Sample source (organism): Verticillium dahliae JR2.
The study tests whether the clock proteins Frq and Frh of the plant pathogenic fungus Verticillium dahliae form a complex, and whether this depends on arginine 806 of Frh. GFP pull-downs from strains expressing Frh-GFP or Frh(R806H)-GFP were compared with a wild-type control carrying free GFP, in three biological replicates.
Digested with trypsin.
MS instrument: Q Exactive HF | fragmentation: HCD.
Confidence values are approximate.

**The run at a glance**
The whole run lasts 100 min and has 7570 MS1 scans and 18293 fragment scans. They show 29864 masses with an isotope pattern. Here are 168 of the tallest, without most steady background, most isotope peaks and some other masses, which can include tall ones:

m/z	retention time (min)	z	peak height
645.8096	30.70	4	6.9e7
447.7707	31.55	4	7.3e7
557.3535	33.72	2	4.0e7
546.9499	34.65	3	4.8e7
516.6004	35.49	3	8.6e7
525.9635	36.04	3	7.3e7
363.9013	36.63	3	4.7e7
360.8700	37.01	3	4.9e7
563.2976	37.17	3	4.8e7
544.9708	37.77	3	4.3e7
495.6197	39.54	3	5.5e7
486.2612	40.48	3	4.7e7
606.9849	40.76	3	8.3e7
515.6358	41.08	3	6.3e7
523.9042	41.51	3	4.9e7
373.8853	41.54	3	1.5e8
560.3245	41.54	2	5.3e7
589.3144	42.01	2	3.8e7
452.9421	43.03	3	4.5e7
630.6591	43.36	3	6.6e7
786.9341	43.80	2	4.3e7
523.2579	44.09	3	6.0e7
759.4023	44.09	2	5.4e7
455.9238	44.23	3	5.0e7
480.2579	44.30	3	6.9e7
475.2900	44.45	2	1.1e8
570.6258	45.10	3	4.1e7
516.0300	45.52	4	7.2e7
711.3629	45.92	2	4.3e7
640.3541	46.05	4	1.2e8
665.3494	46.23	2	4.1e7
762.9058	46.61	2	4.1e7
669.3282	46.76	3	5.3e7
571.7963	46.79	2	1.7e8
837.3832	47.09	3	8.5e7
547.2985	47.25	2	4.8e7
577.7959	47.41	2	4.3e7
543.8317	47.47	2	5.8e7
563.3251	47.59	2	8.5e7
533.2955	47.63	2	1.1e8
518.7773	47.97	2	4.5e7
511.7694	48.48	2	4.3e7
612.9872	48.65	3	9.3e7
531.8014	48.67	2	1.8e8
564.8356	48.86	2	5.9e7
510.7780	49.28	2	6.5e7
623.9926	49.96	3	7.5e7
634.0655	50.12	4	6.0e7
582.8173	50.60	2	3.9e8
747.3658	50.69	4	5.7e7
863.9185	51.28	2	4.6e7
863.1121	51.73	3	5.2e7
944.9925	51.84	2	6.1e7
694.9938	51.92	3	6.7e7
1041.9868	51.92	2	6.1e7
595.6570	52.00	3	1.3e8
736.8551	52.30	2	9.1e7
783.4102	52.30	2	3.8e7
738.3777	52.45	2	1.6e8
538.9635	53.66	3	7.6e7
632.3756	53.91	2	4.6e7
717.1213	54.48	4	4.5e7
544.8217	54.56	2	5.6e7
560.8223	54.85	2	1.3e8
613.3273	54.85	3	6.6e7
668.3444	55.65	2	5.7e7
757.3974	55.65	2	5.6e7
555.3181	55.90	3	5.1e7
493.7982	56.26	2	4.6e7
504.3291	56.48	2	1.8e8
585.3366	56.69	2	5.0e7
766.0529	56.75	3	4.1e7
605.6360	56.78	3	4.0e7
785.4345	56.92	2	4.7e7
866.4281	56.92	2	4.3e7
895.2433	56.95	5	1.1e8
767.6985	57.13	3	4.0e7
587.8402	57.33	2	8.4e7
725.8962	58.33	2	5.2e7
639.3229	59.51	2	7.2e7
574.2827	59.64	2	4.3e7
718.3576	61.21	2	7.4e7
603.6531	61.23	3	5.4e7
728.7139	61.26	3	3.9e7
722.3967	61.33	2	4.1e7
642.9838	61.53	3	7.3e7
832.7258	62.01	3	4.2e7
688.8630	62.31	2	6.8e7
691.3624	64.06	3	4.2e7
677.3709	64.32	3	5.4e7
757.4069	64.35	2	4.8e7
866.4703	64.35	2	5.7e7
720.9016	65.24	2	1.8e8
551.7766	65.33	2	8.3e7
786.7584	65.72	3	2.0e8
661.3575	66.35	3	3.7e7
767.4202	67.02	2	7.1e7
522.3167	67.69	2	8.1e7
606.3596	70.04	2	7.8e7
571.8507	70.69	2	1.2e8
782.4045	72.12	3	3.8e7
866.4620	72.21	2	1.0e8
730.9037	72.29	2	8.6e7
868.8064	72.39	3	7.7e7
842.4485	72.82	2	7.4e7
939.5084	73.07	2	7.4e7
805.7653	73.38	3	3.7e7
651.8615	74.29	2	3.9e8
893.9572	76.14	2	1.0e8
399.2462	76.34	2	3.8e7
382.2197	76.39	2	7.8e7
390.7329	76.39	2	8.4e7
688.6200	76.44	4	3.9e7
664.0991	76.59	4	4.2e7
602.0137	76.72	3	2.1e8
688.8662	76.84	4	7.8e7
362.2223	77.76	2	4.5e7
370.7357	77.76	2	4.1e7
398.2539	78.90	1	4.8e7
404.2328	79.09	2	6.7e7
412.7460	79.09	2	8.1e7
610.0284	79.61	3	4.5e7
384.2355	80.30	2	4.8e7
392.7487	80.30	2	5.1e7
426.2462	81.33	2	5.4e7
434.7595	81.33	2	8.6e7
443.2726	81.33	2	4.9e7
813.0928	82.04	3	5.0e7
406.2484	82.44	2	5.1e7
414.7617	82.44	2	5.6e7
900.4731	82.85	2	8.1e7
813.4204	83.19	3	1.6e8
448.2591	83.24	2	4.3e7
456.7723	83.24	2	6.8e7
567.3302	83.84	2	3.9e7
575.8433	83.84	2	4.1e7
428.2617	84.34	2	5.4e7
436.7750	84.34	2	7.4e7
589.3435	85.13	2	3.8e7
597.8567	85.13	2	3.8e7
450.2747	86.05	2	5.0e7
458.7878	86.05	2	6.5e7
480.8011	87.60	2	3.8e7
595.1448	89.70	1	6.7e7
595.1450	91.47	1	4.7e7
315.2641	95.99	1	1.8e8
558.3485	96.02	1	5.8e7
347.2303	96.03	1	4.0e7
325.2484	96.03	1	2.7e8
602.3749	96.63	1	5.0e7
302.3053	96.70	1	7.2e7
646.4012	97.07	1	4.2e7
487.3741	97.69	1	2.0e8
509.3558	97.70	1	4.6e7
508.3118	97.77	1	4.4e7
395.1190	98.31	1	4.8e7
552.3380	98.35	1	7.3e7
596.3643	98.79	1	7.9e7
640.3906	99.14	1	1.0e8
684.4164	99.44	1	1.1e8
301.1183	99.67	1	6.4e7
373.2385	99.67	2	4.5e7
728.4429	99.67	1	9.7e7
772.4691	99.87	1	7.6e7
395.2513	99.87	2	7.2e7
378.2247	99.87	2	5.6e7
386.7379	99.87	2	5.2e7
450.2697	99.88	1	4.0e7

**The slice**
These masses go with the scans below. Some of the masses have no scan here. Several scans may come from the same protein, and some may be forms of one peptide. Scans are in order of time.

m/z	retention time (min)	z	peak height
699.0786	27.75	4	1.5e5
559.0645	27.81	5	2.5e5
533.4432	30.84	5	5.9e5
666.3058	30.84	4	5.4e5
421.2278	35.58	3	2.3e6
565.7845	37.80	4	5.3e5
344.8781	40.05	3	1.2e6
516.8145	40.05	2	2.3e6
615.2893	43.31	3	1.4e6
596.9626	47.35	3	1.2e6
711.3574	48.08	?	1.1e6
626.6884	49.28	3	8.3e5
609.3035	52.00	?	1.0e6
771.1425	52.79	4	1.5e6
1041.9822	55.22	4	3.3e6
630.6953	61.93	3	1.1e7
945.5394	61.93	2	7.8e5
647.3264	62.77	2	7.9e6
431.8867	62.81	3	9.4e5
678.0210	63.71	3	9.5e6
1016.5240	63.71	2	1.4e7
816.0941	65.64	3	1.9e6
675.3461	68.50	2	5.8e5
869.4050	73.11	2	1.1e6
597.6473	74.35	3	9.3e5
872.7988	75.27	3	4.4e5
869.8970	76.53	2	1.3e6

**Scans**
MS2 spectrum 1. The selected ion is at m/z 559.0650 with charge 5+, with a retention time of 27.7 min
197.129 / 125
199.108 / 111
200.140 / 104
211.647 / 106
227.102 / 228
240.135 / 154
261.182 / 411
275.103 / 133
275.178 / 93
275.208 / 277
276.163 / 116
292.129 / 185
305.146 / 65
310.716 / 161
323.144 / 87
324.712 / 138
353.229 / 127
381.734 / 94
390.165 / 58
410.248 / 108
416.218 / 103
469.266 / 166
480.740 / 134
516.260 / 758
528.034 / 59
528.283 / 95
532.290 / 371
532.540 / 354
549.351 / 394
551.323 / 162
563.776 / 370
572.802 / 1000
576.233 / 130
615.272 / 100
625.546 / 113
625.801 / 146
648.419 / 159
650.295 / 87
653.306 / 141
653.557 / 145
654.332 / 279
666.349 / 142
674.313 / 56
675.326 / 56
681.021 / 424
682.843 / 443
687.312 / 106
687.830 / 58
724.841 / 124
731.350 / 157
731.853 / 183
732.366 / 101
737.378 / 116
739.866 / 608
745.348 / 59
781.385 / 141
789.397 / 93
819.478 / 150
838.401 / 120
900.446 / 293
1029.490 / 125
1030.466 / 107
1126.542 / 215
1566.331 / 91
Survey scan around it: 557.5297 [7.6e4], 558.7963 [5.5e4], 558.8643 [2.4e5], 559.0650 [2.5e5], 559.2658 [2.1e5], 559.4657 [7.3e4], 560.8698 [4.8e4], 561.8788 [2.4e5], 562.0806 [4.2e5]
ID: YQGYHESIHNIANHPEYADFEKK picked at isotope +1 99%
Ion assignments: 275.208 y2 | 551.323 y4 | 276.163 y4^2+ | 666.349 y5 | 737.378 y6 | 900.446 y7 | 1029.490 y8 | 1126.542 y9 | 563.776 y9^2+ | 724.841 y12^2+ | 781.385 y13^2+ | 838.401 y14^2+ | 292.129 b2 | 615.272 b10^2+ | 275.103 b2-NH3 | 323.144 internal-ANH | 390.165 internal-PEY | 576.233 internal-PEYAD

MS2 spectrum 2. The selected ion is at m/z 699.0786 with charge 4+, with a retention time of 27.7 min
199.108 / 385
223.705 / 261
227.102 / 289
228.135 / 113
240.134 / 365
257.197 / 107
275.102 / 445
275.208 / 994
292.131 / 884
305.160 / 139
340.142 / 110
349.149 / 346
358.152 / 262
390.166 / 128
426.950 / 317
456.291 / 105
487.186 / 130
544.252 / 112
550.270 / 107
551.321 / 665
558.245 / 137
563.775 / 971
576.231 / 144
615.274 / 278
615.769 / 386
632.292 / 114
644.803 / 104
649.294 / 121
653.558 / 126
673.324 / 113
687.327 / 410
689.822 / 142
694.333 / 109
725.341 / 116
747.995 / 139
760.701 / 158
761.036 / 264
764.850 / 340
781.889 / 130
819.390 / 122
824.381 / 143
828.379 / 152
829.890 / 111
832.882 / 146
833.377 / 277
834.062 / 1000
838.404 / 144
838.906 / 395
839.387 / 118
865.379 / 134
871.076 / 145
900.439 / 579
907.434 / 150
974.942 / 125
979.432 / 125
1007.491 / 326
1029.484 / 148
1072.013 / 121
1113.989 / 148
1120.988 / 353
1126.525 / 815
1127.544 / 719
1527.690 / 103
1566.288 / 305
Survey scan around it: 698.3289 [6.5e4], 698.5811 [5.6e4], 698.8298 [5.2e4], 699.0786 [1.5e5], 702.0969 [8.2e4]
ID: YQGYHESIHNIAN(deam)HPEYADFEKK picked at isotope +2 70%; YQGYHESIHN(deam)IANHPEYADFEKK picked at isotope +2 15%; none of these 15%
Ion assignments (best match): 275.208 y2 | 551.321 y4 | 900.439 y7 | 1029.484 y8 | 1126.525 y9 | 563.775 y9^2+ | 689.822 y11^2+ | 725.341 y12^2+ | 781.889 y13^2+ | 838.906 y14^2+ | 907.434 y15^2+ | 1007.491 y17^2+ | 1072.013 y18^2+ | 760.701 y19^3+ | 834.062 y21^3+ | 292.131 b2 | 349.149 b3 | 558.245 b9^2+ | 615.274 b10^2+ | 764.850 b13^2+ | 833.377 b14^2+ | 1120.988 b19^2+ | 257.197 y2-H2O | 829.890 y14-H2O^2+ | 275.102 b2-NH3 | 824.381 b14-H2O^2+ | 199.108 internal-PE-CO | 227.102 internal-PE | 228.135 internal-NI | 358.152 internal-GYH | 390.166 internal-PEY | 576.231 internal-PEYAD | 761.036 y19^3+ isotope

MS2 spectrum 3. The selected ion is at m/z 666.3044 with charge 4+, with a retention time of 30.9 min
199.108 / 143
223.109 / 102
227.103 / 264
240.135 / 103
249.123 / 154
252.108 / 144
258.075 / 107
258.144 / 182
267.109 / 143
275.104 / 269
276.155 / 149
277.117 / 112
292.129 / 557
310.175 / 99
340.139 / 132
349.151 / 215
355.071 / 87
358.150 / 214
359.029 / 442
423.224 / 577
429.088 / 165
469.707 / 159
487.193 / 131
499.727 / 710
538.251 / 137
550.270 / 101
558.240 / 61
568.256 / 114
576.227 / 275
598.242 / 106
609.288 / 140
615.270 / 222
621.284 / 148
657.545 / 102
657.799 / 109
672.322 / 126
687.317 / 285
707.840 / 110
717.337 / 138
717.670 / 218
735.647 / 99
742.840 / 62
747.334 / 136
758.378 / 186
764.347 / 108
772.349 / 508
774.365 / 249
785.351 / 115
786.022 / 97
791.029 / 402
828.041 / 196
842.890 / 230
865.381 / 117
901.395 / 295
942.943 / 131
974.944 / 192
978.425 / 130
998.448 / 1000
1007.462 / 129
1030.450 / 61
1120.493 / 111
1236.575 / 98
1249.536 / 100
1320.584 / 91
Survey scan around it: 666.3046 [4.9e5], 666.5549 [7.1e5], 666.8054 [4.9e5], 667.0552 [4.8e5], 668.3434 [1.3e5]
ID: YQGYHESIHNIANHPEYADFEK 99%
Ion assignments: 276.155 y2 | 423.224 y3 | 538.251 y4 | 609.288 y5 | 772.349 y6 | 901.395 y7 | 998.448 y8 | 499.727 y8^2+ | 568.256 y9^2+ | 1320.584 y11 | 717.337 y12^2+ | 774.365 y13^2+ | 842.890 y14^2+ | 942.943 y16^2+ | 1007.462 y17^2+ | 717.670 y18^3+ | 791.029 y20^3+ | 292.129 b2 | 349.151 b3 | 978.425 b8 | 615.270 b10^2+ | 764.347 b13^2+ | 1120.493 b19^2+ | 747.334 b19^3+ | 258.144 y2-H2O | 275.104 b2-NH3 | 199.108 internal-PE-CO | 227.103 internal-PE | 249.123 internal-FE-CO | 252.108 internal-HN | 267.109 internal-HE | 277.117 internal-FE | 358.150 internal-GYH | 487.193 internal-GYHE | 576.227 internal-PEYAD

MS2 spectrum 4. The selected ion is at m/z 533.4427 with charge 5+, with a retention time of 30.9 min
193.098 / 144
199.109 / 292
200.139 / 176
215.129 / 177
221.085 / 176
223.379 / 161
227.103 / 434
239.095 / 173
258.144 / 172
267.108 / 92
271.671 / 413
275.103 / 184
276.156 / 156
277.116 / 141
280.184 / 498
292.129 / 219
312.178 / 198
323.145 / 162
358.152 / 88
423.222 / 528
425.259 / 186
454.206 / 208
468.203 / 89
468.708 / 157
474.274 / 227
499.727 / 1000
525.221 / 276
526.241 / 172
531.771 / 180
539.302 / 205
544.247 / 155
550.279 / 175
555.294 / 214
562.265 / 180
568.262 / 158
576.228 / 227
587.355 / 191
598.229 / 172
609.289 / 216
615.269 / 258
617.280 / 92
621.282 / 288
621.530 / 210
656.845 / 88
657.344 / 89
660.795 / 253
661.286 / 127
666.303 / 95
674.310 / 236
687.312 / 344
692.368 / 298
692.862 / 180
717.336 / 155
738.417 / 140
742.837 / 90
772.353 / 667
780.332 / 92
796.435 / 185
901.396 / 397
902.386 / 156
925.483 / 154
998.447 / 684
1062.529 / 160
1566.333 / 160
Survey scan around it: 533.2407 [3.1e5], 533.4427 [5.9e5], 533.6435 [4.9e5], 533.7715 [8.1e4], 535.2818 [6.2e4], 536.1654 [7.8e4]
ID: YQGYHESIHNIANHPEYADFEK picked at isotope +1 50%; YQGYHESIHNIAN(deam)HPEYADFEK 25%; YQGYHESIHN(deam)IANHPEYADFEK 25%
The extra dalton could be deamidation or an isotope peak.
Ion assignments (best match): 276.156 y2 | 423.222 y3 | 609.289 y5 | 772.353 y6 | 901.396 y7 | 998.447 y8 | 499.727 y8^2+ | 568.262 y9^2+ | 660.795 y11^2+ | 717.336 y12^2+ | 562.265 y14^3+ | 292.129 b2 | 615.269 b10^2+ | 258.144 y2-H2O | 275.103 b2-NH3 | 666.303 precursor^4+ | 323.145 internal-ANH | 358.152 internal-GYH | 576.228 internal-PEYAD

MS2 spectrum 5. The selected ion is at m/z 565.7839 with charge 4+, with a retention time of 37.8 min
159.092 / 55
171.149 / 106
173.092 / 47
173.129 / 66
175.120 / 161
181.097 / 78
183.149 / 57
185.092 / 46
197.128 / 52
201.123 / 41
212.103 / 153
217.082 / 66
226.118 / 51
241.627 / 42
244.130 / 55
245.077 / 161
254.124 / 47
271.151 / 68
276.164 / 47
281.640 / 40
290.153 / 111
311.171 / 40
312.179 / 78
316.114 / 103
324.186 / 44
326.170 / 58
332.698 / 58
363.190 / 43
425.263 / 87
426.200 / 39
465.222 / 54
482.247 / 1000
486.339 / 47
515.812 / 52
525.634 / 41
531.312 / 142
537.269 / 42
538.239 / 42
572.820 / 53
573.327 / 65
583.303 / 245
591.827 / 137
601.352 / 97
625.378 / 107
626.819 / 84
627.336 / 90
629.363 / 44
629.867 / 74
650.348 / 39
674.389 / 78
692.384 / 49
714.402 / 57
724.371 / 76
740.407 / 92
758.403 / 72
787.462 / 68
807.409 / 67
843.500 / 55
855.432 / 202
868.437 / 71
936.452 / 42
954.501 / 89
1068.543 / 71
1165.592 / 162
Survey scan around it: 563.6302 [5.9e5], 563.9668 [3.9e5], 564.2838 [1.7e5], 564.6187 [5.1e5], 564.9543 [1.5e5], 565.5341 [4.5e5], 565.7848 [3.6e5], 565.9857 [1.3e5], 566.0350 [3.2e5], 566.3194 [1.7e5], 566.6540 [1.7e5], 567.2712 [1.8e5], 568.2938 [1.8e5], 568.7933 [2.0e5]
ID: NRPNPLDEASPNVDDSILHR picked at isotope +1 99%
Ion assignments: 175.120 y1 | 312.179 y2 | 425.263 y3 | 625.378 y5 | 740.407 y6 | 855.432 y7 | 954.501 y8 | 1068.543 y9 | 1165.592 y10 | 583.303 y10^2+ | 626.819 y11^2+ | 271.151 b2 | 482.247 b4 | 241.627 b4^2+ | 290.153 b5^2+ | 692.384 b6 | 807.409 b7 | 936.452 b8 | 254.124 b2-NH3 | 465.222 b4-NH3 | 281.640 b5-NH3^2+ | 173.129 internal-SI-CO | 185.092 internal-SP | 201.123 internal-SI | 212.103 internal-PN | 217.082 internal-DE-CO | 245.077 internal-DE | 311.171 internal-PNV | 316.114 internal-DEA | 326.170 internal-PLD | 426.200 internal-PNVD | 537.269 internal-PNPLD

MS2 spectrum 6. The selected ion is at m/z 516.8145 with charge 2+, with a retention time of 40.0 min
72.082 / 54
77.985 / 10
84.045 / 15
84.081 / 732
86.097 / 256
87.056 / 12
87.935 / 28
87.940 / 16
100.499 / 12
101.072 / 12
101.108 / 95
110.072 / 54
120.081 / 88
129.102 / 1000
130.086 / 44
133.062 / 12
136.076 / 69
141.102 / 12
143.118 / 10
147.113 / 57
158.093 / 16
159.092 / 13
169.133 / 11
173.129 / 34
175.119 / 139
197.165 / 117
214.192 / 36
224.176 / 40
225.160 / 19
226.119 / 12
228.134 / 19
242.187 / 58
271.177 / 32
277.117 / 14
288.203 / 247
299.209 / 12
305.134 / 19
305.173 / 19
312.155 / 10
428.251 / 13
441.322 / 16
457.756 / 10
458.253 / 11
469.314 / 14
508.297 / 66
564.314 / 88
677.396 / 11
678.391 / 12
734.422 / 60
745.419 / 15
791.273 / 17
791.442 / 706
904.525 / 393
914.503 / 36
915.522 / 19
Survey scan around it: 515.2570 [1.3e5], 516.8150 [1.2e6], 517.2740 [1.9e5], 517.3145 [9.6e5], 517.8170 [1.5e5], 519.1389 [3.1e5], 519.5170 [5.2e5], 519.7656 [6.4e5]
ID: KLGGIFELR 99%
Ion assignments: 175.119 y1 | 288.203 y2 | 564.314 y4 | 677.396 y5 | 734.422 y6 | 791.442 y7 | 904.525 y8 | 242.187 b2 | 299.209 b3 | 469.314 b5 | 745.419 b7 | 158.093 y1-NH3 | 271.177 y2-NH3 | 224.176 b2-H2O | 225.160 b2-NH3 | 101.108 a1 | 214.192 a2 | 508.297 precursor-NH3^2+ | 228.134 internal-LGG | 277.117 internal-FE | 84.045 imm E-H2O | 84.081 imm K-NH3 | 86.097 imm L/I | 120.081 imm F

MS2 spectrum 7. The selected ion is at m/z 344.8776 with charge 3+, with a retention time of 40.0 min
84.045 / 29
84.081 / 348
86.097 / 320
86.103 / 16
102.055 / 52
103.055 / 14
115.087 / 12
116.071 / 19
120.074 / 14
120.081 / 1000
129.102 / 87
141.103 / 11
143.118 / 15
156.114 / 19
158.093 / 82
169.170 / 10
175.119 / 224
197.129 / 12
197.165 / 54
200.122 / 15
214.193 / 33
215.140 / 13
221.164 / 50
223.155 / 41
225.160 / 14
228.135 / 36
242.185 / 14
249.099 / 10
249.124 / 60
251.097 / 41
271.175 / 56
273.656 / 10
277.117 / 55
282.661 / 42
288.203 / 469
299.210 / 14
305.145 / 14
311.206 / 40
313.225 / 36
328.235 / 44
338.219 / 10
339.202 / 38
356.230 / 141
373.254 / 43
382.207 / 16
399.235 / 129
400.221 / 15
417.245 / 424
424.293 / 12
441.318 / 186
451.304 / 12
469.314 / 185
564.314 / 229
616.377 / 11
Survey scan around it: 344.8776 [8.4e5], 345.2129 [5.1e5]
The same neutral mass as scan 6, in a different charge state and at about the same time. Recurring here: that scan's b2, b3, b5, y1, y2 and y4.
ID: KLGGIFELR 99%
Ion assignments: 175.119 y1 | 288.203 y2 | 417.245 y3 | 564.314 y4 | 282.661 y4^2+ | 339.202 y5^2+ | 242.185 b2 | 299.210 b3 | 356.230 b4 | 469.314 b5 | 616.377 b6 | 158.093 y1-NH3 | 271.175 y2-NH3 | 399.235 y3-H2O | 400.221 y3-NH3 | 200.122 y3-H2O^2+ | 273.656 y4-H2O^2+ | 225.160 b2-NH3 | 141.103 b3-H2O^2+ | 338.219 b4-H2O | 451.304 b5-H2O | 214.193 a2 | 328.235 a4 | 441.318 a5 | 228.135 internal-LGG | 249.124 internal-FE-CO | 277.117 internal-FE | 84.045 imm E-H2O | 84.081 imm K-NH3 | 86.097 imm L/I | 102.055 imm E | 120.081 imm F

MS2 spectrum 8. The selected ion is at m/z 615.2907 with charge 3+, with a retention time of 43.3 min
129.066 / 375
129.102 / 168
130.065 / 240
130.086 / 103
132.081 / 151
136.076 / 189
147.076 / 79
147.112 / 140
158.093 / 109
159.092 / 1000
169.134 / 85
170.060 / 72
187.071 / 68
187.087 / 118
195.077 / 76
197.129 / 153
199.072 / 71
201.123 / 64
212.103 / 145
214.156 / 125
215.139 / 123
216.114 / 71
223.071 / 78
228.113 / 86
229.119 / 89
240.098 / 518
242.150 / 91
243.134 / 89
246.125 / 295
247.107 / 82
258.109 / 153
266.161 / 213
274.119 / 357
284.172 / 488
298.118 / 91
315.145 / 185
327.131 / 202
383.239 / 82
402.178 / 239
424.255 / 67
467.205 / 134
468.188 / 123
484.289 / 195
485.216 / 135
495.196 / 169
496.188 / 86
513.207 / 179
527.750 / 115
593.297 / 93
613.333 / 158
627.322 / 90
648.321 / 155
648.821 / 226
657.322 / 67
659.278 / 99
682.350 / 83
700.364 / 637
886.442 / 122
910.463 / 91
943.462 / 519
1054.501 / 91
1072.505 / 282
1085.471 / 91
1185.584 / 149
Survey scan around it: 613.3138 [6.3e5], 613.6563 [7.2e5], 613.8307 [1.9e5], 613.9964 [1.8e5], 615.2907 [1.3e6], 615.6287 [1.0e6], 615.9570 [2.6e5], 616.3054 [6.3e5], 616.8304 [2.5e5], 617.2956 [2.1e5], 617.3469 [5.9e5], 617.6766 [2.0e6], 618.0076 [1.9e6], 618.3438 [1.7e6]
ID: EQSWQIEGWSETVHK 99%
Ion assignments: 147.112 y1 | 284.172 y2 | 383.239 y3 | 484.289 y4 | 613.333 y5 | 700.364 y6 | 886.442 y7 | 943.462 y8 | 1072.505 y9 | 1185.584 y10 | 593.297 y10^2+ | 657.322 y11^2+ | 258.109 b2 | 659.278 b5 | 129.102 y1-H2O | 130.086 y1-NH3 | 266.161 y2-H2O | 682.350 y6-H2O | 1054.501 y9-H2O | 527.750 y9-H2O^2+ | 648.321 y11-H2O^2+ | 648.821 y11-NH3^2+ | 240.098 b2-H2O | 327.131 b3-H2O | 513.207 b4-H2O | 187.071 internal-EG | 201.123 internal-TV | 214.156 internal-QI-CO | 215.139 internal-IE-CO | 242.150 internal-QI | 243.134 internal-IE | 246.125 internal-SW-CO | 274.119 internal-SW | 315.145 internal-WQ | 402.178 internal-QSW | 159.092 imm W

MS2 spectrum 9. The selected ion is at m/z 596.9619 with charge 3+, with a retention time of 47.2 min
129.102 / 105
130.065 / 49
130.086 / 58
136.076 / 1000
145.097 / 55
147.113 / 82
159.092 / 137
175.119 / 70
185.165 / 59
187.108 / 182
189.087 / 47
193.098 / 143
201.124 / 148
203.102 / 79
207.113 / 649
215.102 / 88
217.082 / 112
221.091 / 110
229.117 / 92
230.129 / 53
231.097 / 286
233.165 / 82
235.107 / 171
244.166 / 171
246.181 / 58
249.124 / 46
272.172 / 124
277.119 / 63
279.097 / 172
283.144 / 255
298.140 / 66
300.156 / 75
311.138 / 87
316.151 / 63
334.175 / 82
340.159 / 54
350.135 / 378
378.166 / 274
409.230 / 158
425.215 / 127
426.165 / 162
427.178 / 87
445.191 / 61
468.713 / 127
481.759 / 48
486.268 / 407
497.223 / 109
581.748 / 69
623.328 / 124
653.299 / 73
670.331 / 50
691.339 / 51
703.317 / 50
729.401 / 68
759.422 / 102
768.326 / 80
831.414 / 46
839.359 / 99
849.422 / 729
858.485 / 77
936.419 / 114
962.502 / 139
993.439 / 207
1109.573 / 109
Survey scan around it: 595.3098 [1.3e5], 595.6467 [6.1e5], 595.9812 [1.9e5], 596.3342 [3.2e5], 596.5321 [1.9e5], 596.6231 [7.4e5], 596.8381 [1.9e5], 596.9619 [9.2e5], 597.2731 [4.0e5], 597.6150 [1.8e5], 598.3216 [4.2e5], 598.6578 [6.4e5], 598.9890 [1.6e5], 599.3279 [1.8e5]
ID: AYDVTEFLPEHPGGQK picked at isotope +1 99%
Ion assignments: 147.113 y1 | 486.268 y5 | 623.328 y6 | 849.422 y8 | 425.215 y8^2+ | 962.502 y9 | 481.759 y9^2+ | 1109.573 y10 | 670.331 y12^2+ | 235.107 b2 | 350.135 b3 | 129.102 y1-H2O | 130.086 y1-NH3 | 831.414 y8-H2O | 207.113 a2 | 187.108 internal-DV-CO | 201.124 internal-VT | 203.102 internal-TE-CO | 215.102 internal-DV | 231.097 internal-TE | 249.124 internal-EF-CO | 277.119 internal-EF | 279.097 internal-YD | 298.140 internal-DVT-H2O | 316.151 internal-DVT | 340.159 internal-PGGQ | 378.166 internal-YDV | 445.191 internal-DVTE | 136.076 imm Y

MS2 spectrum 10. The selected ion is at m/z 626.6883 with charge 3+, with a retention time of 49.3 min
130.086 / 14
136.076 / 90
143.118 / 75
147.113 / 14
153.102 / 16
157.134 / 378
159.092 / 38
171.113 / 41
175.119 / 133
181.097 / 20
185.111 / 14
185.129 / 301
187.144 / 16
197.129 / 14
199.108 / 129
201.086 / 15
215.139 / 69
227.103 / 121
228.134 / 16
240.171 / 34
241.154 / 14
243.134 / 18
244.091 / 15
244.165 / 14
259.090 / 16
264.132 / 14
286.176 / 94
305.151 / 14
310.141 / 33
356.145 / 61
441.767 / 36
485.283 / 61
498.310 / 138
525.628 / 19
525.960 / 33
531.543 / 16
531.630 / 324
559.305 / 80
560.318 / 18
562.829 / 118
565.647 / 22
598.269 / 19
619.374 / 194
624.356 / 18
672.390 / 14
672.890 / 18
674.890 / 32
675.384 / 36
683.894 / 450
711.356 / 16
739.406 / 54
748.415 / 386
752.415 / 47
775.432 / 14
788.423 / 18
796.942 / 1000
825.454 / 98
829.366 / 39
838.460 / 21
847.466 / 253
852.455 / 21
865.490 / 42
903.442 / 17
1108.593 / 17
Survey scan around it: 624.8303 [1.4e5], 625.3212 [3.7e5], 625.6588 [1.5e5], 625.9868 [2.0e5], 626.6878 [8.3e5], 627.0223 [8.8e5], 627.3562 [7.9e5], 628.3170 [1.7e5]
ID: ALTPEELEILQRPNVR 99%
Ion assignments: 175.119 y1 | 485.283 y4 | 441.767 y7^2+ | 498.310 y8^2+ | 562.829 y9^2+ | 619.374 y10^2+ | 683.894 y11^2+ | 748.415 y12^2+ | 796.942 y13^2+ | 531.630 y13^3+ | 847.466 y14^2+ | 185.129 b2 | 286.176 b3 | 624.356 y5-NH3 | 752.415 y6-NH3 | 674.890 y11-H2O^2+ | 675.384 y11-NH3^2+ | 739.406 y12-H2O^2+ | 788.423 y13-NH3^2+ | 838.460 y14-H2O^2+ | 157.134 a2 | 171.113 internal-TP-CO | 181.097 internal-TP-H2O | 187.144 internal-LT-CO | 197.129 internal-LT-H2O | 199.108 internal-TP | 215.139 internal-LT | 227.103 internal-PE | 243.134 internal-EL | 259.090 internal-EE | 356.145 internal-PEE | 598.269 internal-PEELE | 711.356 internal-PEELEI

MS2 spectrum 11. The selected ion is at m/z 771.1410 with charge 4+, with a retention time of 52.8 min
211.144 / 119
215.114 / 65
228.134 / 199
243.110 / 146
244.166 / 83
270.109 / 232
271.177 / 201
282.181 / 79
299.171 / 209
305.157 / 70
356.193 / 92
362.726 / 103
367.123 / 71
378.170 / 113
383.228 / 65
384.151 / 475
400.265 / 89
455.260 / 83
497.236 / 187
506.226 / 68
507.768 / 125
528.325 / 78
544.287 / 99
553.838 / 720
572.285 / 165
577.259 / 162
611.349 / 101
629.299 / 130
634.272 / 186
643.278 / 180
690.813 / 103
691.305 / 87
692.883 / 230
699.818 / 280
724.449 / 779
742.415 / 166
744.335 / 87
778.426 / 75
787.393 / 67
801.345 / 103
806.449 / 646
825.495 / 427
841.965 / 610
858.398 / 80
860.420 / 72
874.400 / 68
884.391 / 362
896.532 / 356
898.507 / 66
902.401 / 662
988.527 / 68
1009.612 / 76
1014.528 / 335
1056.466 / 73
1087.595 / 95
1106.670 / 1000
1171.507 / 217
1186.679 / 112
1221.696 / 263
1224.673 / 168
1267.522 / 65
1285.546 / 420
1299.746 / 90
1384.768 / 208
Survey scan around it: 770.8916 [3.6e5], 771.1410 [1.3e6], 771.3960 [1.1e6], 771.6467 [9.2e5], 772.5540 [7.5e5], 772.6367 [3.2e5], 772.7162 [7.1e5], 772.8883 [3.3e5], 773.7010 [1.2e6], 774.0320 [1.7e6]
ID: SLYAHGN(deam)GTPGDNLAGAVYDPLATPVQRPK picked at isotope +1 90%
Ion assignments: 244.166 y2 | 400.265 y3 | 528.325 y4 | 724.449 y6 | 362.726 y6^2+ | 825.495 y7 | 896.532 y8 | 1009.612 y9 | 1106.670 y10 | 553.838 y10^2+ | 1221.696 y11 | 611.349 y11^2+ | 1384.768 y12 | 692.883 y12^2+ | 742.415 y13^2+ | 806.449 y15^2+ | 841.965 y16^2+ | 898.507 y17^2+ | 572.285 b5 | 629.299 b6 | 744.335 b7 | 801.345 b8 | 902.401 b9 | 1056.466 b11 | 1171.507 b12 | 1285.546 b13 | 643.278 b13^2+ | 699.818 b14^2+ | 884.391 b9-H2O | 1267.522 b13-H2O | 634.272 b13-H2O^2+ | 690.813 b14-H2O^2+ | 691.305 b14-NH3^2+ | 544.287 a5 | 874.400 a9 | 211.144 internal-PL | 228.134 internal-NL | 270.109 internal-PGD | 282.181 internal-PLA | 299.171 internal-NLA | 356.193 internal-NLAG | 383.228 internal-PLAT | 384.151 internal-PGDN | 497.236 internal-PGDNL

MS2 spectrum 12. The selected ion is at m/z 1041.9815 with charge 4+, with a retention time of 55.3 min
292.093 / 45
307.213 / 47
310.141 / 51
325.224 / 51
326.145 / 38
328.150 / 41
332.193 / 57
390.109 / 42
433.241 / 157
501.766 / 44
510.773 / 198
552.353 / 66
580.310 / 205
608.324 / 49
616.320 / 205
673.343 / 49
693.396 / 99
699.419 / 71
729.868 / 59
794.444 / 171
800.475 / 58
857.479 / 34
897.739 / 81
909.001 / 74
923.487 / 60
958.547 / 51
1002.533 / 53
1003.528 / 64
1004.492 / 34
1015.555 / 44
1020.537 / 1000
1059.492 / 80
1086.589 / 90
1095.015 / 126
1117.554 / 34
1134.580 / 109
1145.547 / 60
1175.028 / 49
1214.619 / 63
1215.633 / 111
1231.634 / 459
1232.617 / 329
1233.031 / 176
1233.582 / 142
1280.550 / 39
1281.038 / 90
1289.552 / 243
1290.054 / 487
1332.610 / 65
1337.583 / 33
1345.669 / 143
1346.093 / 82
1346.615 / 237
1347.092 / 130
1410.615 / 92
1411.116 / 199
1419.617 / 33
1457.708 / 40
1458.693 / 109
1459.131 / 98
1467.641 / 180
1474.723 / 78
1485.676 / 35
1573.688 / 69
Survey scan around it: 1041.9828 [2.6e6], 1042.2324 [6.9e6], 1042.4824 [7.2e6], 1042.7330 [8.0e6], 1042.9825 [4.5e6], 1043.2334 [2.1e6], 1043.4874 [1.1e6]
ID: KPVGGLFTGTGAEQDAC(cam)YHQAC(cam)DNIENPNPETLFTNAK 99%
Ion assignments: 332.193 y3 | 433.241 y4 | 580.310 y5 | 693.396 y6 | 794.444 y7 | 923.487 y8 | 1020.537 y9 | 510.773 y9^2+ | 1134.580 y10 | 1231.634 y11 | 616.320 y11^2+ | 1345.669 y12 | 673.343 y12^2+ | 1474.723 y13 | 325.224 b3 | 552.353 b6 | 699.419 b7 | 800.475 b8 | 857.479 b9 | 958.547 b10 | 1015.555 b11 | 1086.589 b12 | 1215.633 b13 | 608.324 b13^2+ | 729.868 b15^2+ | 1059.492 b20^2+ | 1095.015 b21^2+ | 1175.028 b22^2+ | 1289.552 b24^2+ | 1346.093 b25^2+ | 897.739 b25^3+ | 1410.615 b26^2+ | 1467.641 b27^2+ | 1002.533 y9-H2O | 501.766 y9-H2O^2+ | 1117.554 y10-NH3 | 1214.619 y11-NH3 | 1457.708 y13-NH3 | 307.213 b3-H2O | 1280.550 b24-H2O^2+ | 1281.038 b24-NH3^2+ | 1337.583 b25-NH3^2+ | 1459.131 b27-NH3^2+ | 310.141 internal-PET-H2O | 326.145 internal-NPN | 328.150 internal-PET | 390.109 internal-C(cam)DN | 1003.528 y9-H2O isotope | 1290.054 b24^2+ isotope | 1411.116 b26^2+ isotope

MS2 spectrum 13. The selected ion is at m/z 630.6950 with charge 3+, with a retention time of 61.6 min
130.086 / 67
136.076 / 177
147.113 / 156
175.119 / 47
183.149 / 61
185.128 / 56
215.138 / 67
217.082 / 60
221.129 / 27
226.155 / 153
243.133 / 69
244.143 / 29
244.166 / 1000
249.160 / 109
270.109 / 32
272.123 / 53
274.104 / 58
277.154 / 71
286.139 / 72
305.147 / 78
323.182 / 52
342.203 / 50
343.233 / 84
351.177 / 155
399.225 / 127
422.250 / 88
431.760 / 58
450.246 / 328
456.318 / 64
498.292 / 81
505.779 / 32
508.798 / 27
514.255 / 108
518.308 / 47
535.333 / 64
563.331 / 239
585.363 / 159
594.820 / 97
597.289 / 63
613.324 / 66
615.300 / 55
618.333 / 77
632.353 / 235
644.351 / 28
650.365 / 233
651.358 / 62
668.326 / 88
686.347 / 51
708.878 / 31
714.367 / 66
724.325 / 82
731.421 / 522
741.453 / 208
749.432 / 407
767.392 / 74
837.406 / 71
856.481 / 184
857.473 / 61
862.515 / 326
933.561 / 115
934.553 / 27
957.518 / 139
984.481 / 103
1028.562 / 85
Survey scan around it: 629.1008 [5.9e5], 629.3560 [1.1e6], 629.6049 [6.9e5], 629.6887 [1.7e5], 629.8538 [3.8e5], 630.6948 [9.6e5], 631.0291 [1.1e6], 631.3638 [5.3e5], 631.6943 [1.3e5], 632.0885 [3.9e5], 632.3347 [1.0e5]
ID: AAAHVISVLATDGVELVPK 99%
Ion assignments: 147.113 y1 | 244.166 y2 | 343.233 y3 | 456.318 y4 | 585.363 y5 | 741.453 y7 | 856.481 y8 | 957.518 y9 | 1028.562 y10 | 351.177 b4 | 450.246 b5 | 563.331 b6 | 650.365 b7 | 749.432 b8 | 862.515 b9 | 431.760 b9^2+ | 933.561 b10 | 130.086 y1-NH3 | 226.155 y2-H2O | 505.779 y10-H2O^2+ | 632.353 b7-H2O | 731.421 b8-H2O | 508.798 b11-H2O^2+ | 594.820 b13-H2O^2+ | 644.351 b14-H2O^2+ | 708.878 b15-H2O^2+ | 323.182 a4 | 422.250 a5 | 535.333 a6 | 185.128 internal-LA | 215.138 internal-EL-CO | 217.082 internal-TD | 243.133 internal-EL | 272.123 internal-DGV | 274.104 internal-TDG | 286.139 internal-GVE | 342.203 internal-VEL | 399.225 internal-GVEL

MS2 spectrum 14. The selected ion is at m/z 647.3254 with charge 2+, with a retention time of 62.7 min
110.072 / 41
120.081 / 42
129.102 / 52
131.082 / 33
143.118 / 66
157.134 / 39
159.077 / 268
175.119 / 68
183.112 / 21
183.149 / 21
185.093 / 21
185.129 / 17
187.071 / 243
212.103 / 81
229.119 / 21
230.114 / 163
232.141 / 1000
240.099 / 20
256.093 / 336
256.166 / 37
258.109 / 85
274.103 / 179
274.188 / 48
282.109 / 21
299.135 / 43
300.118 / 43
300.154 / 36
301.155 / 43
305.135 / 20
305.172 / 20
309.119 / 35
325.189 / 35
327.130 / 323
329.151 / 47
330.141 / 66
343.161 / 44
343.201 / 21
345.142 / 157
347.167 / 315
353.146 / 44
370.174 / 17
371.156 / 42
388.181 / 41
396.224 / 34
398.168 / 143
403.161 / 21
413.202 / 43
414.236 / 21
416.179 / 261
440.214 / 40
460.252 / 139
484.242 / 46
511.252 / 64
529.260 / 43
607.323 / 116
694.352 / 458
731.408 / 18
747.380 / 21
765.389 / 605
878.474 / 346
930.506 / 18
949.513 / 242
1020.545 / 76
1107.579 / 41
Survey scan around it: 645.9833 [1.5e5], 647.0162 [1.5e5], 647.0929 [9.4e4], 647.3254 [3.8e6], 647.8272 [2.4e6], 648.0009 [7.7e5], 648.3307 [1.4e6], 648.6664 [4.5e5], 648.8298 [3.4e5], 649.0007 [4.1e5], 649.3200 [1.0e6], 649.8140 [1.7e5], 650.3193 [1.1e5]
ID: DASAALASFIN(deam)GR 99%
Ion assignments: 175.119 y1 | 232.141 y2 | 347.167 y3 | 460.252 y4 | 607.323 y5 | 694.352 y6 | 765.389 y7 | 878.474 y8 | 949.513 y9 | 1020.545 y10 | 1107.579 y11 | 187.071 b2 | 274.103 b3 | 345.142 b4 | 416.179 b5 | 529.260 b6 | 330.141 y3-NH3 | 747.380 y7-H2O | 256.093 b3-H2O | 327.130 b4-H2O | 398.168 b5-H2O | 511.252 b6-H2O | 159.077 a2 | 388.181 a5 | 157.134 internal-AL-CO | 185.129 internal-AL | 212.103 internal-ASA-H2O | 229.119 internal-IN(deam) | 230.114 internal-ASA | 256.166 internal-AAL | 343.201 internal-SAAL | 120.081 imm F

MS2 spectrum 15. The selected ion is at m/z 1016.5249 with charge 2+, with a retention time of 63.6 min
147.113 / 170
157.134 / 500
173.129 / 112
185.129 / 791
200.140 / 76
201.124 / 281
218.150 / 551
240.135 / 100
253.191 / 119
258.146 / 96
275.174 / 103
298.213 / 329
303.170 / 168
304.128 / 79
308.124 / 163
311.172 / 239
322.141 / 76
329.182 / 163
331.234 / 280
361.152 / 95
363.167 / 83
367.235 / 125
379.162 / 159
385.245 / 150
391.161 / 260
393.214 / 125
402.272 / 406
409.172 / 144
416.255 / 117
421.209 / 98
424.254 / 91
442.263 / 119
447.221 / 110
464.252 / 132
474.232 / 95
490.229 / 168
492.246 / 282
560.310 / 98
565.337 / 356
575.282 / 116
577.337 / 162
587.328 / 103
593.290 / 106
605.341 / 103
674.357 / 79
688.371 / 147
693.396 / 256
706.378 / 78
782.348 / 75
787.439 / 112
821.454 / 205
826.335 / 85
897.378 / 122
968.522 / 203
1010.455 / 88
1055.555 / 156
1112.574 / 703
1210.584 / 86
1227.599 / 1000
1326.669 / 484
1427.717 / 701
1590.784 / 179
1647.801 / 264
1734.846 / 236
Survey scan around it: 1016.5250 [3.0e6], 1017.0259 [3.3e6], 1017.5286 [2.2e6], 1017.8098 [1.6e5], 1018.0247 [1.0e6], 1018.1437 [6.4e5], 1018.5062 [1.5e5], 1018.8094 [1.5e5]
ID: ALLSGYTVDGSFQQYAIAK 99%
Ion assignments: 147.113 y1 | 218.150 y2 | 331.234 y3 | 402.272 y4 | 565.337 y5 | 693.396 y6 | 821.454 y7 | 968.522 y8 | 1055.555 y9 | 1112.574 y10 | 1227.599 y11 | 1326.669 y12 | 1427.717 y13 | 1590.784 y14 | 1647.801 y15 | 1734.846 y16 | 185.129 b2 | 298.213 b3 | 385.245 b4 | 442.263 b5 | 706.378 b7 | 200.140 y2-H2O | 201.124 y2-NH3 | 1210.584 y11-NH3 | 367.235 b4-H2O | 424.254 b5-H2O | 688.371 b7-H2O | 787.439 b8-H2O | 157.134 a2 | 240.135 internal-LSG-H2O | 258.146 internal-LSG | 304.128 internal-GYT-H2O | 308.124 internal-SGY | 322.141 internal-GYT | 363.167 internal-SFQ | 409.172 internal-SGYT | 421.209 internal-LSGY

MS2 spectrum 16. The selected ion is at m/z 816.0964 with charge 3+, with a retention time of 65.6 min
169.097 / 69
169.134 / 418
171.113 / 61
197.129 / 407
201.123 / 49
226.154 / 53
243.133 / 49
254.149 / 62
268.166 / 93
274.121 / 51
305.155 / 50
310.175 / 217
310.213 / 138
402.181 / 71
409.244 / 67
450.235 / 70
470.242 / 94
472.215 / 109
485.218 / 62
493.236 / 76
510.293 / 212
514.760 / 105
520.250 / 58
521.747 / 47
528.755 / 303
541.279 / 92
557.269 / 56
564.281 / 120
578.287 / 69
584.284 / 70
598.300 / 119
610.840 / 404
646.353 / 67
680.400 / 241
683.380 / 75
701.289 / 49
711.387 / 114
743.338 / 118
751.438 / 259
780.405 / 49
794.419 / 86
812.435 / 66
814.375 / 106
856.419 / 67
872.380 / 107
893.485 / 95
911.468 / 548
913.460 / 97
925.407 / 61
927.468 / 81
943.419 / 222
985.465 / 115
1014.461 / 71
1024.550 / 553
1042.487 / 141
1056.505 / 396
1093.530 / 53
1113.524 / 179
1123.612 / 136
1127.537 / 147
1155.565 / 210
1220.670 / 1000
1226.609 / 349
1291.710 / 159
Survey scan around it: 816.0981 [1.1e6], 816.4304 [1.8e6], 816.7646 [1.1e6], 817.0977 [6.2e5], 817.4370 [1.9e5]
ID: IPKEC(cam)DLEAVAPVLC(cam)AGITVYK 99%
Ion assignments: 310.175 y2 | 409.244 y3 | 510.293 y4 | 680.400 y6 | 751.438 y7 | 911.468 y8 | 1024.550 y9 | 1123.612 y10 | 1220.670 y11 | 610.840 y11^2+ | 1291.710 y12 | 646.353 y12^2+ | 743.338 b6 | 856.419 b7 | 985.465 b8 | 493.236 b8^2+ | 1056.505 b9 | 528.755 b9^2+ | 1155.565 b10 | 578.287 b10^2+ | 1226.609 b11 | 169.097 internal-AP | 169.134 internal-PV-CO | 171.113 internal-AV | 197.129 internal-PV | 201.123 internal-TV | 226.154 internal-PK | 243.133 internal-LE | 268.166 internal-VAP | 274.121 internal-LC(cam) | 310.213 internal-PVL | 402.181 internal-LC(cam)AG | 470.242 internal-PVLC(cam) | 541.279 internal-PVLC(cam)A | 598.300 internal-PVLC(cam)AG

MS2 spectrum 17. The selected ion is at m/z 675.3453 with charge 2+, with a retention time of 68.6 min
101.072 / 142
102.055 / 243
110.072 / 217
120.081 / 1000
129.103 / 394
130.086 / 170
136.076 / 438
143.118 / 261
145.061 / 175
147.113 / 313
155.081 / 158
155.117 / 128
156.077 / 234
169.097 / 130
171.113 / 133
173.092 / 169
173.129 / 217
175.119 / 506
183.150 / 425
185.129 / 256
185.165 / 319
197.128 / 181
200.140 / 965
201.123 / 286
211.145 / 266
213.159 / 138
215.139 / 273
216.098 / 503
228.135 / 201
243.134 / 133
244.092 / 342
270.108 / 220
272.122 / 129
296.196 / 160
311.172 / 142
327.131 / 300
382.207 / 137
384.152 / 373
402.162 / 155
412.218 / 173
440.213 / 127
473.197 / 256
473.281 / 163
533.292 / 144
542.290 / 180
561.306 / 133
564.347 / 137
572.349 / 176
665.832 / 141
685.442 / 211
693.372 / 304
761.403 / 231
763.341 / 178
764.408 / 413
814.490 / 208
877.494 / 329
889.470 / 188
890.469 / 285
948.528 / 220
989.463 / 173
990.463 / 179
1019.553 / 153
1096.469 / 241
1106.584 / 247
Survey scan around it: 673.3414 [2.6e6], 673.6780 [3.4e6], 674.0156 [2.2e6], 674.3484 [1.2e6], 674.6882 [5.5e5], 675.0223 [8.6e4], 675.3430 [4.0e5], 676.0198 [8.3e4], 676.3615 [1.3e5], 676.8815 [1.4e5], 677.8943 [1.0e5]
ID: (cam)-DASAALASFINGR 70%; none of these 30%
Ion assignments: 175.119 y1 | 693.372 y6 | 764.408 y7 | 877.494 y8 | 948.528 y9 | 1019.553 y10 | 1106.584 y11 | 244.092 b2 | 402.162 b4 | 473.197 b5 | 384.152 b4-H2O | 145.061 a1 | 216.098 a2 | 120.081 imm F

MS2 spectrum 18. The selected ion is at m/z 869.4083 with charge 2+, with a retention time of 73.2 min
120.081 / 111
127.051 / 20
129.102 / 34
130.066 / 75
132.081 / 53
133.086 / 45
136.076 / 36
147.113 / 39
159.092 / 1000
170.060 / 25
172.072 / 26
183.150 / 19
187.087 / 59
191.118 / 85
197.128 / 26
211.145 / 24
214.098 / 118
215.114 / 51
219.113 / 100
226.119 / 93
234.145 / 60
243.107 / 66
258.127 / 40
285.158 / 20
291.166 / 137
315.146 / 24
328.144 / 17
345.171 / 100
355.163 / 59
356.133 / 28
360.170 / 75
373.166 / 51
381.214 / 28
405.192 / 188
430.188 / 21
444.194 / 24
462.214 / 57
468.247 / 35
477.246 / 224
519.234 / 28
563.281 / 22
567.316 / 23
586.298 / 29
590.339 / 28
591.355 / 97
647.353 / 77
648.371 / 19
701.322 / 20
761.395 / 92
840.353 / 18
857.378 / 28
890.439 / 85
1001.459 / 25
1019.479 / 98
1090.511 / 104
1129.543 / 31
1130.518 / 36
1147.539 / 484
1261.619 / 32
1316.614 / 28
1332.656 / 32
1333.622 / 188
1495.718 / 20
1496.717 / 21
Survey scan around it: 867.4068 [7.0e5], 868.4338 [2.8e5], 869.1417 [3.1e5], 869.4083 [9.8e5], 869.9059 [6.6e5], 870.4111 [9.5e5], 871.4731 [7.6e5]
ID: FAWWGAEENGLWGSK 99%
Ion assignments: 147.113 y1 | 234.145 y2 | 291.166 y3 | 477.246 y4 | 647.353 y6 | 761.395 y7 | 890.439 y8 | 1019.479 y9 | 1090.511 y10 | 1147.539 y11 | 1333.622 y12 | 219.113 b2 | 405.192 b3 | 129.102 y1-H2O | 1130.518 y11-NH3 | 701.322 b6-H2O | 191.118 a2 | 172.072 internal-NG | 285.158 internal-NGL | 315.146 internal-WGA | 345.171 internal-WW-CO | 373.166 internal-WW | 430.188 internal-WWG | 120.081 imm F | 159.092 imm W

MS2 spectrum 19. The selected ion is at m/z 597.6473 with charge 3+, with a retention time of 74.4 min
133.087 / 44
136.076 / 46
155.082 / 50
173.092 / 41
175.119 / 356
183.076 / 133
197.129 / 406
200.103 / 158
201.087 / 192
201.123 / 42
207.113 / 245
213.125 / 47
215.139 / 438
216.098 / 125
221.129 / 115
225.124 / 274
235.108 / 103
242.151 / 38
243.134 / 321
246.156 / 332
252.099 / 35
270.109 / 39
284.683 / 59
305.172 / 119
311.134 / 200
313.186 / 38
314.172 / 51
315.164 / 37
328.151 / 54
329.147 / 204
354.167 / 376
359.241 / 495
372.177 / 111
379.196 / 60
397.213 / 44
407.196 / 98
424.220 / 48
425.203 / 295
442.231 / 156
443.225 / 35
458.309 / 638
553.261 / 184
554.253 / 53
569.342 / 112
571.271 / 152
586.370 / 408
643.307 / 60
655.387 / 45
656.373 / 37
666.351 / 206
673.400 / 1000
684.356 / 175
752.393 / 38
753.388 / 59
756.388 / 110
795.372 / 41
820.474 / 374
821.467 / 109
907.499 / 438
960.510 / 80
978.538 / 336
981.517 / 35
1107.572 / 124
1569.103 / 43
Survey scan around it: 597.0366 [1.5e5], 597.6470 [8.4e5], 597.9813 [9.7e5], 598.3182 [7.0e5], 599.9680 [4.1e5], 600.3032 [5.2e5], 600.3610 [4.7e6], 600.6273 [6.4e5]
ID: ELEAQLEASFSQVLAR 99%
Ion assignments: 175.119 y1 | 246.156 y2 | 359.241 y3 | 458.309 y4 | 586.370 y5 | 673.400 y6 | 820.474 y7 | 907.499 y8 | 978.538 y9 | 1107.572 y10 | 243.134 b2 | 372.177 b3 | 571.271 b5 | 684.356 b6 | 569.342 y5-NH3 | 655.387 y6-H2O | 656.373 y6-NH3 | 225.124 b2-H2O | 354.167 b3-H2O | 425.203 b4-H2O | 553.261 b5-H2O | 666.351 b6-H2O | 215.139 a2 | 173.092 internal-EA-CO | 183.076 internal-EA-H2O | 200.103 internal-AQ | 201.087 internal-EA | 207.113 internal-SF-CO | 216.098 internal-SQ | 235.108 internal-SF | 242.151 internal-QL | 311.134 internal-EAQ-H2O | 313.186 internal-AQL | 314.172 internal-LEA | 315.164 internal-SQV | 329.147 internal-EAQ | 442.231 internal-LEAQ

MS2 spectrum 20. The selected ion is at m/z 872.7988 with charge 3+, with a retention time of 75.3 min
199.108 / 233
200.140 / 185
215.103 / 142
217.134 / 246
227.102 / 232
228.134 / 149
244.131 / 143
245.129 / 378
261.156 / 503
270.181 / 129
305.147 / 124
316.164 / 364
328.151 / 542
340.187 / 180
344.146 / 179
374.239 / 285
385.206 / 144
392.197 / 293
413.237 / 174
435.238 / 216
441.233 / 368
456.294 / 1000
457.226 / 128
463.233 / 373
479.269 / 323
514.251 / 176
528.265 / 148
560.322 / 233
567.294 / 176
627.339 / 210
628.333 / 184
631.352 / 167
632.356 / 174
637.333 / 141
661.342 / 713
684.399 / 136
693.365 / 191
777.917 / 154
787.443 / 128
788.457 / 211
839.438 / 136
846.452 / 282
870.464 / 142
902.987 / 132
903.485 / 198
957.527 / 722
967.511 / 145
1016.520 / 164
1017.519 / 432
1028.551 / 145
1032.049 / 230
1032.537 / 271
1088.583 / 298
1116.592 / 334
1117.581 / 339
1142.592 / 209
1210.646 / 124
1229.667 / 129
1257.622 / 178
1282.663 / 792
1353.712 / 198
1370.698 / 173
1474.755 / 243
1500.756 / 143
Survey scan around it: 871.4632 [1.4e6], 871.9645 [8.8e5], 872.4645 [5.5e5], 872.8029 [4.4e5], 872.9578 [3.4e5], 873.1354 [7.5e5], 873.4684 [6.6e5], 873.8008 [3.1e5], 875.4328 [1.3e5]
ID: TPEIIEEIHAILDNAPAKPNAFGR 99%
Ion assignments: 661.342 y6 | 957.527 y9 | 479.269 y9^2+ | 1028.551 y10 | 1142.592 y11 | 1257.622 y12 | 1370.698 y13 | 777.917 y15^2+ | 846.452 y16^2+ | 902.987 y17^2+ | 967.511 y18^2+ | 1032.049 y19^2+ | 1088.583 y20^2+ | 199.108 b2 | 328.151 b3 | 441.233 b4 | 567.294 b10^2+ | 1474.755 b13 | 1353.712 y13-NH3 | 413.237 a4 | 340.187 internal-PEI | 903.485 y17^2+ isotope

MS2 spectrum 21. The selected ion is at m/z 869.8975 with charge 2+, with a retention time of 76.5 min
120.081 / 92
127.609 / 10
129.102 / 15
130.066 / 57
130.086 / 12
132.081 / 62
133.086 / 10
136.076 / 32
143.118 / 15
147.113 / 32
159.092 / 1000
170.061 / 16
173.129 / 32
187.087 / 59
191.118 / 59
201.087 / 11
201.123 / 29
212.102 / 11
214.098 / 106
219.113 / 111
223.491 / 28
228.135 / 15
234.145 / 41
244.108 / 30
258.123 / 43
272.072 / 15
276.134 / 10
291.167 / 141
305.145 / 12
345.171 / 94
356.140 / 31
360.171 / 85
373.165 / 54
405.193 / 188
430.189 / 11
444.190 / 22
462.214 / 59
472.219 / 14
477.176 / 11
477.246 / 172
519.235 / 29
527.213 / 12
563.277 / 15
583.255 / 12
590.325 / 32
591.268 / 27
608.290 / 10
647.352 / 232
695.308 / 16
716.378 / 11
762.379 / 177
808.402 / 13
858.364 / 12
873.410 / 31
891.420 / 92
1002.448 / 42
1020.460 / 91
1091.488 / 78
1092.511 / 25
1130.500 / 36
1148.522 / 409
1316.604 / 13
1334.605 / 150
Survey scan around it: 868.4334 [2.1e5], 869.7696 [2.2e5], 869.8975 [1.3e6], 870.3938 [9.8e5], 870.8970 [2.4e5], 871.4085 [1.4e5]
Compared with scan 18, this peptide measures about 0.98 Da heavier. Shared peaks include scan 18's b2, b3, y1, y2, y3, y4 and y6. Moved by the same mass: that scan's y7 to 762.379, y8 to 891.420, y9 to 1020.460, y11 to 1148.522, y12 to 1334.605.
ID: FAWWGAEEN(deam)GLWGSK 99%
Ion assignments: 147.113 y1 | 234.145 y2 | 291.167 y3 | 477.246 y4 | 590.325 y5 | 647.352 y6 | 762.379 y7 | 891.420 y8 | 1020.460 y9 | 1148.522 y11 | 1334.605 y12 | 219.113 b2 | 405.193 b3 | 591.268 b4 | 129.102 y1-H2O | 130.086 y1-NH3 | 873.410 y8-H2O | 1002.448 y9-H2O | 191.118 a2 | 563.277 a4 | 201.087 internal-AE | 244.108 internal-WG | 258.123 internal-AW | 345.171 internal-WW-CO | 373.165 internal-WW | 430.189 internal-WWG | 444.190 internal-WGAE | 472.219 internal-N(deam)GLW | 120.081 imm F | 159.092 imm W

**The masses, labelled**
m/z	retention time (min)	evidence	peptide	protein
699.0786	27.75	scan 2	YQGYHESIHNIAN(deam)HPEYADFEKK picked at isotope +2 (uncertain)	NIPSNAP domain-containing protein (A0A2J8C343)
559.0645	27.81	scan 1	YQGYHESIHNIANHPEYADFEKK picked at isotope +1	NIPSNAP domain-containing protein (A0A2J8C343)
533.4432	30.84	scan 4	YQGYHESIHNIANHPEYADFEK picked at isotope +1 (uncertain)	NIPSNAP domain-containing protein (A0A2J8C343)
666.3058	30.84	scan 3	YQGYHESIHNIANHPEYADFEK	NIPSNAP domain-containing protein (A0A2J8C343)
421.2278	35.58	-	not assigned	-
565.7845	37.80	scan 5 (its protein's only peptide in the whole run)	NRPNPLDEASPNVDDSILHR picked at isotope +1	non-specific serine/threonine protein kinase (A0A2J8FJU9) (rests on one peptide)
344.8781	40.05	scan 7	KLGGIFELR	NIPSNAP domain-containing protein (A0A2J8C343)
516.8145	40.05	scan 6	KLGGIFELR	NIPSNAP domain-containing protein (A0A2J8C343)
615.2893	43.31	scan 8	EQSWQIEGWSETVHK	NIPSNAP domain-containing protein (A0A2J8C343)
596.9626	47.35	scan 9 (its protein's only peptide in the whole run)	AYDVTEFLPEHPGGQK picked at isotope +1	L-lactate dehydrogenase (cytochrome) (A0A2J8DSS7) (rests on one peptide)
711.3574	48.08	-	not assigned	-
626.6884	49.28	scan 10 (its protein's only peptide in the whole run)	ALTPEELEILQRPNVR	non-specific serine/threonine protein kinase (A0A2J8FJU9) (rests on one peptide)
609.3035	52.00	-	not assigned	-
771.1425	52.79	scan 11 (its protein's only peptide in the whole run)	SLYAHGN(deam)GTPGDNLAGAVYDPLATPVQRPK picked at isotope +1	L-lactate dehydrogenase (cytochrome) (A0A2J8DSS7) (rests on one peptide)
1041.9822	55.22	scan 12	KPVGGLFTGTGAEQDAC(cam)YHQAC(cam)DNIENPNPETLFTNAK	Peptide hydrolase (A0AA44WA49)
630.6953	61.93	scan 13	AAAHVISVLATDGVELVPK	Peptide hydrolase (A0AA44WA49)
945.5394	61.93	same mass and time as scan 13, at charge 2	AAAHVISVLATDGVELVPK	Peptide hydrolase (A0AA44WA49)
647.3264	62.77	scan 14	DASAALASFIN(deam)GR	Uncharacterized protein (A0A2J8EWS0)
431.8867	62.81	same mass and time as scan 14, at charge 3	DASAALASFIN(deam)GR	Uncharacterized protein (A0A2J8EWS0)
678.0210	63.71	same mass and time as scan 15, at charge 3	ALLSGYTVDGSFQQYAIAK	alcohol dehydrogenase (A0A2J8CIU0)
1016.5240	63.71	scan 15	ALLSGYTVDGSFQQYAIAK	alcohol dehydrogenase (A0A2J8CIU0)
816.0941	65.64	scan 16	IPKEC(cam)DLEAVAPVLC(cam)AGITVYK	alcohol dehydrogenase (A0A2J8CIU0)
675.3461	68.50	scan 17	(cam)-DASAALASFINGR (uncertain)	Uncharacterized protein (A0A2J8EWS0), if the peptide is right
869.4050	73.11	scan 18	FAWWGAEENGLWGSK	Peptide hydrolase (A0AA44WA49)
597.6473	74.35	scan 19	ELEAQLEASFSQVLAR	NIPSNAP domain-containing protein (A0A2J8C343)
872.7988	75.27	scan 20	TPEIIEEIHAILDNAPAKPNAFGR	NADP-dependent oxidoreductase domain-containing protein (A0A366PNJ9)
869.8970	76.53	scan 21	FAWWGAEEN(deam)GLWGSK	Peptide hydrolase (A0AA44WA49)

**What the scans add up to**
- Scans 1, 2, 3, 4, 6, 7, 8 and 19: 5 peptides of NIPSNAP domain-containing protein (BJF96_g5363, A0A2J8C343). These scans cover residues 98-113, 177-199, 225-233 and 293-307 of its 329 residues.
- Scans 5 and 10: 2 peptides of non-specific serine/threonine protein kinase (BJF96_g3806, A0A2J8FJU9). These scans cover residues 94-113 and 175-190 of its 663 residues.
- Scans 9 and 11: 2 peptides of L-lactate dehydrogenase (cytochrome) (BJF96_g183, A0A2J8DSS7). These scans cover residues 29-44 and 466-495 of its 502 residues.
- Scans 12, 13, 18 and 21: 3 peptides of Peptide hydrolase (BJF96_g9001, A0AA44WA49). These scans cover residues 305-319 and 403-459 of its 493 residues.
- Scans 15 and 16: 2 peptides of alcohol dehydrogenase (BJF96_g4110, A0A2J8CIU0). These scans cover residues 117-135 and 142-163 of its 352 residues.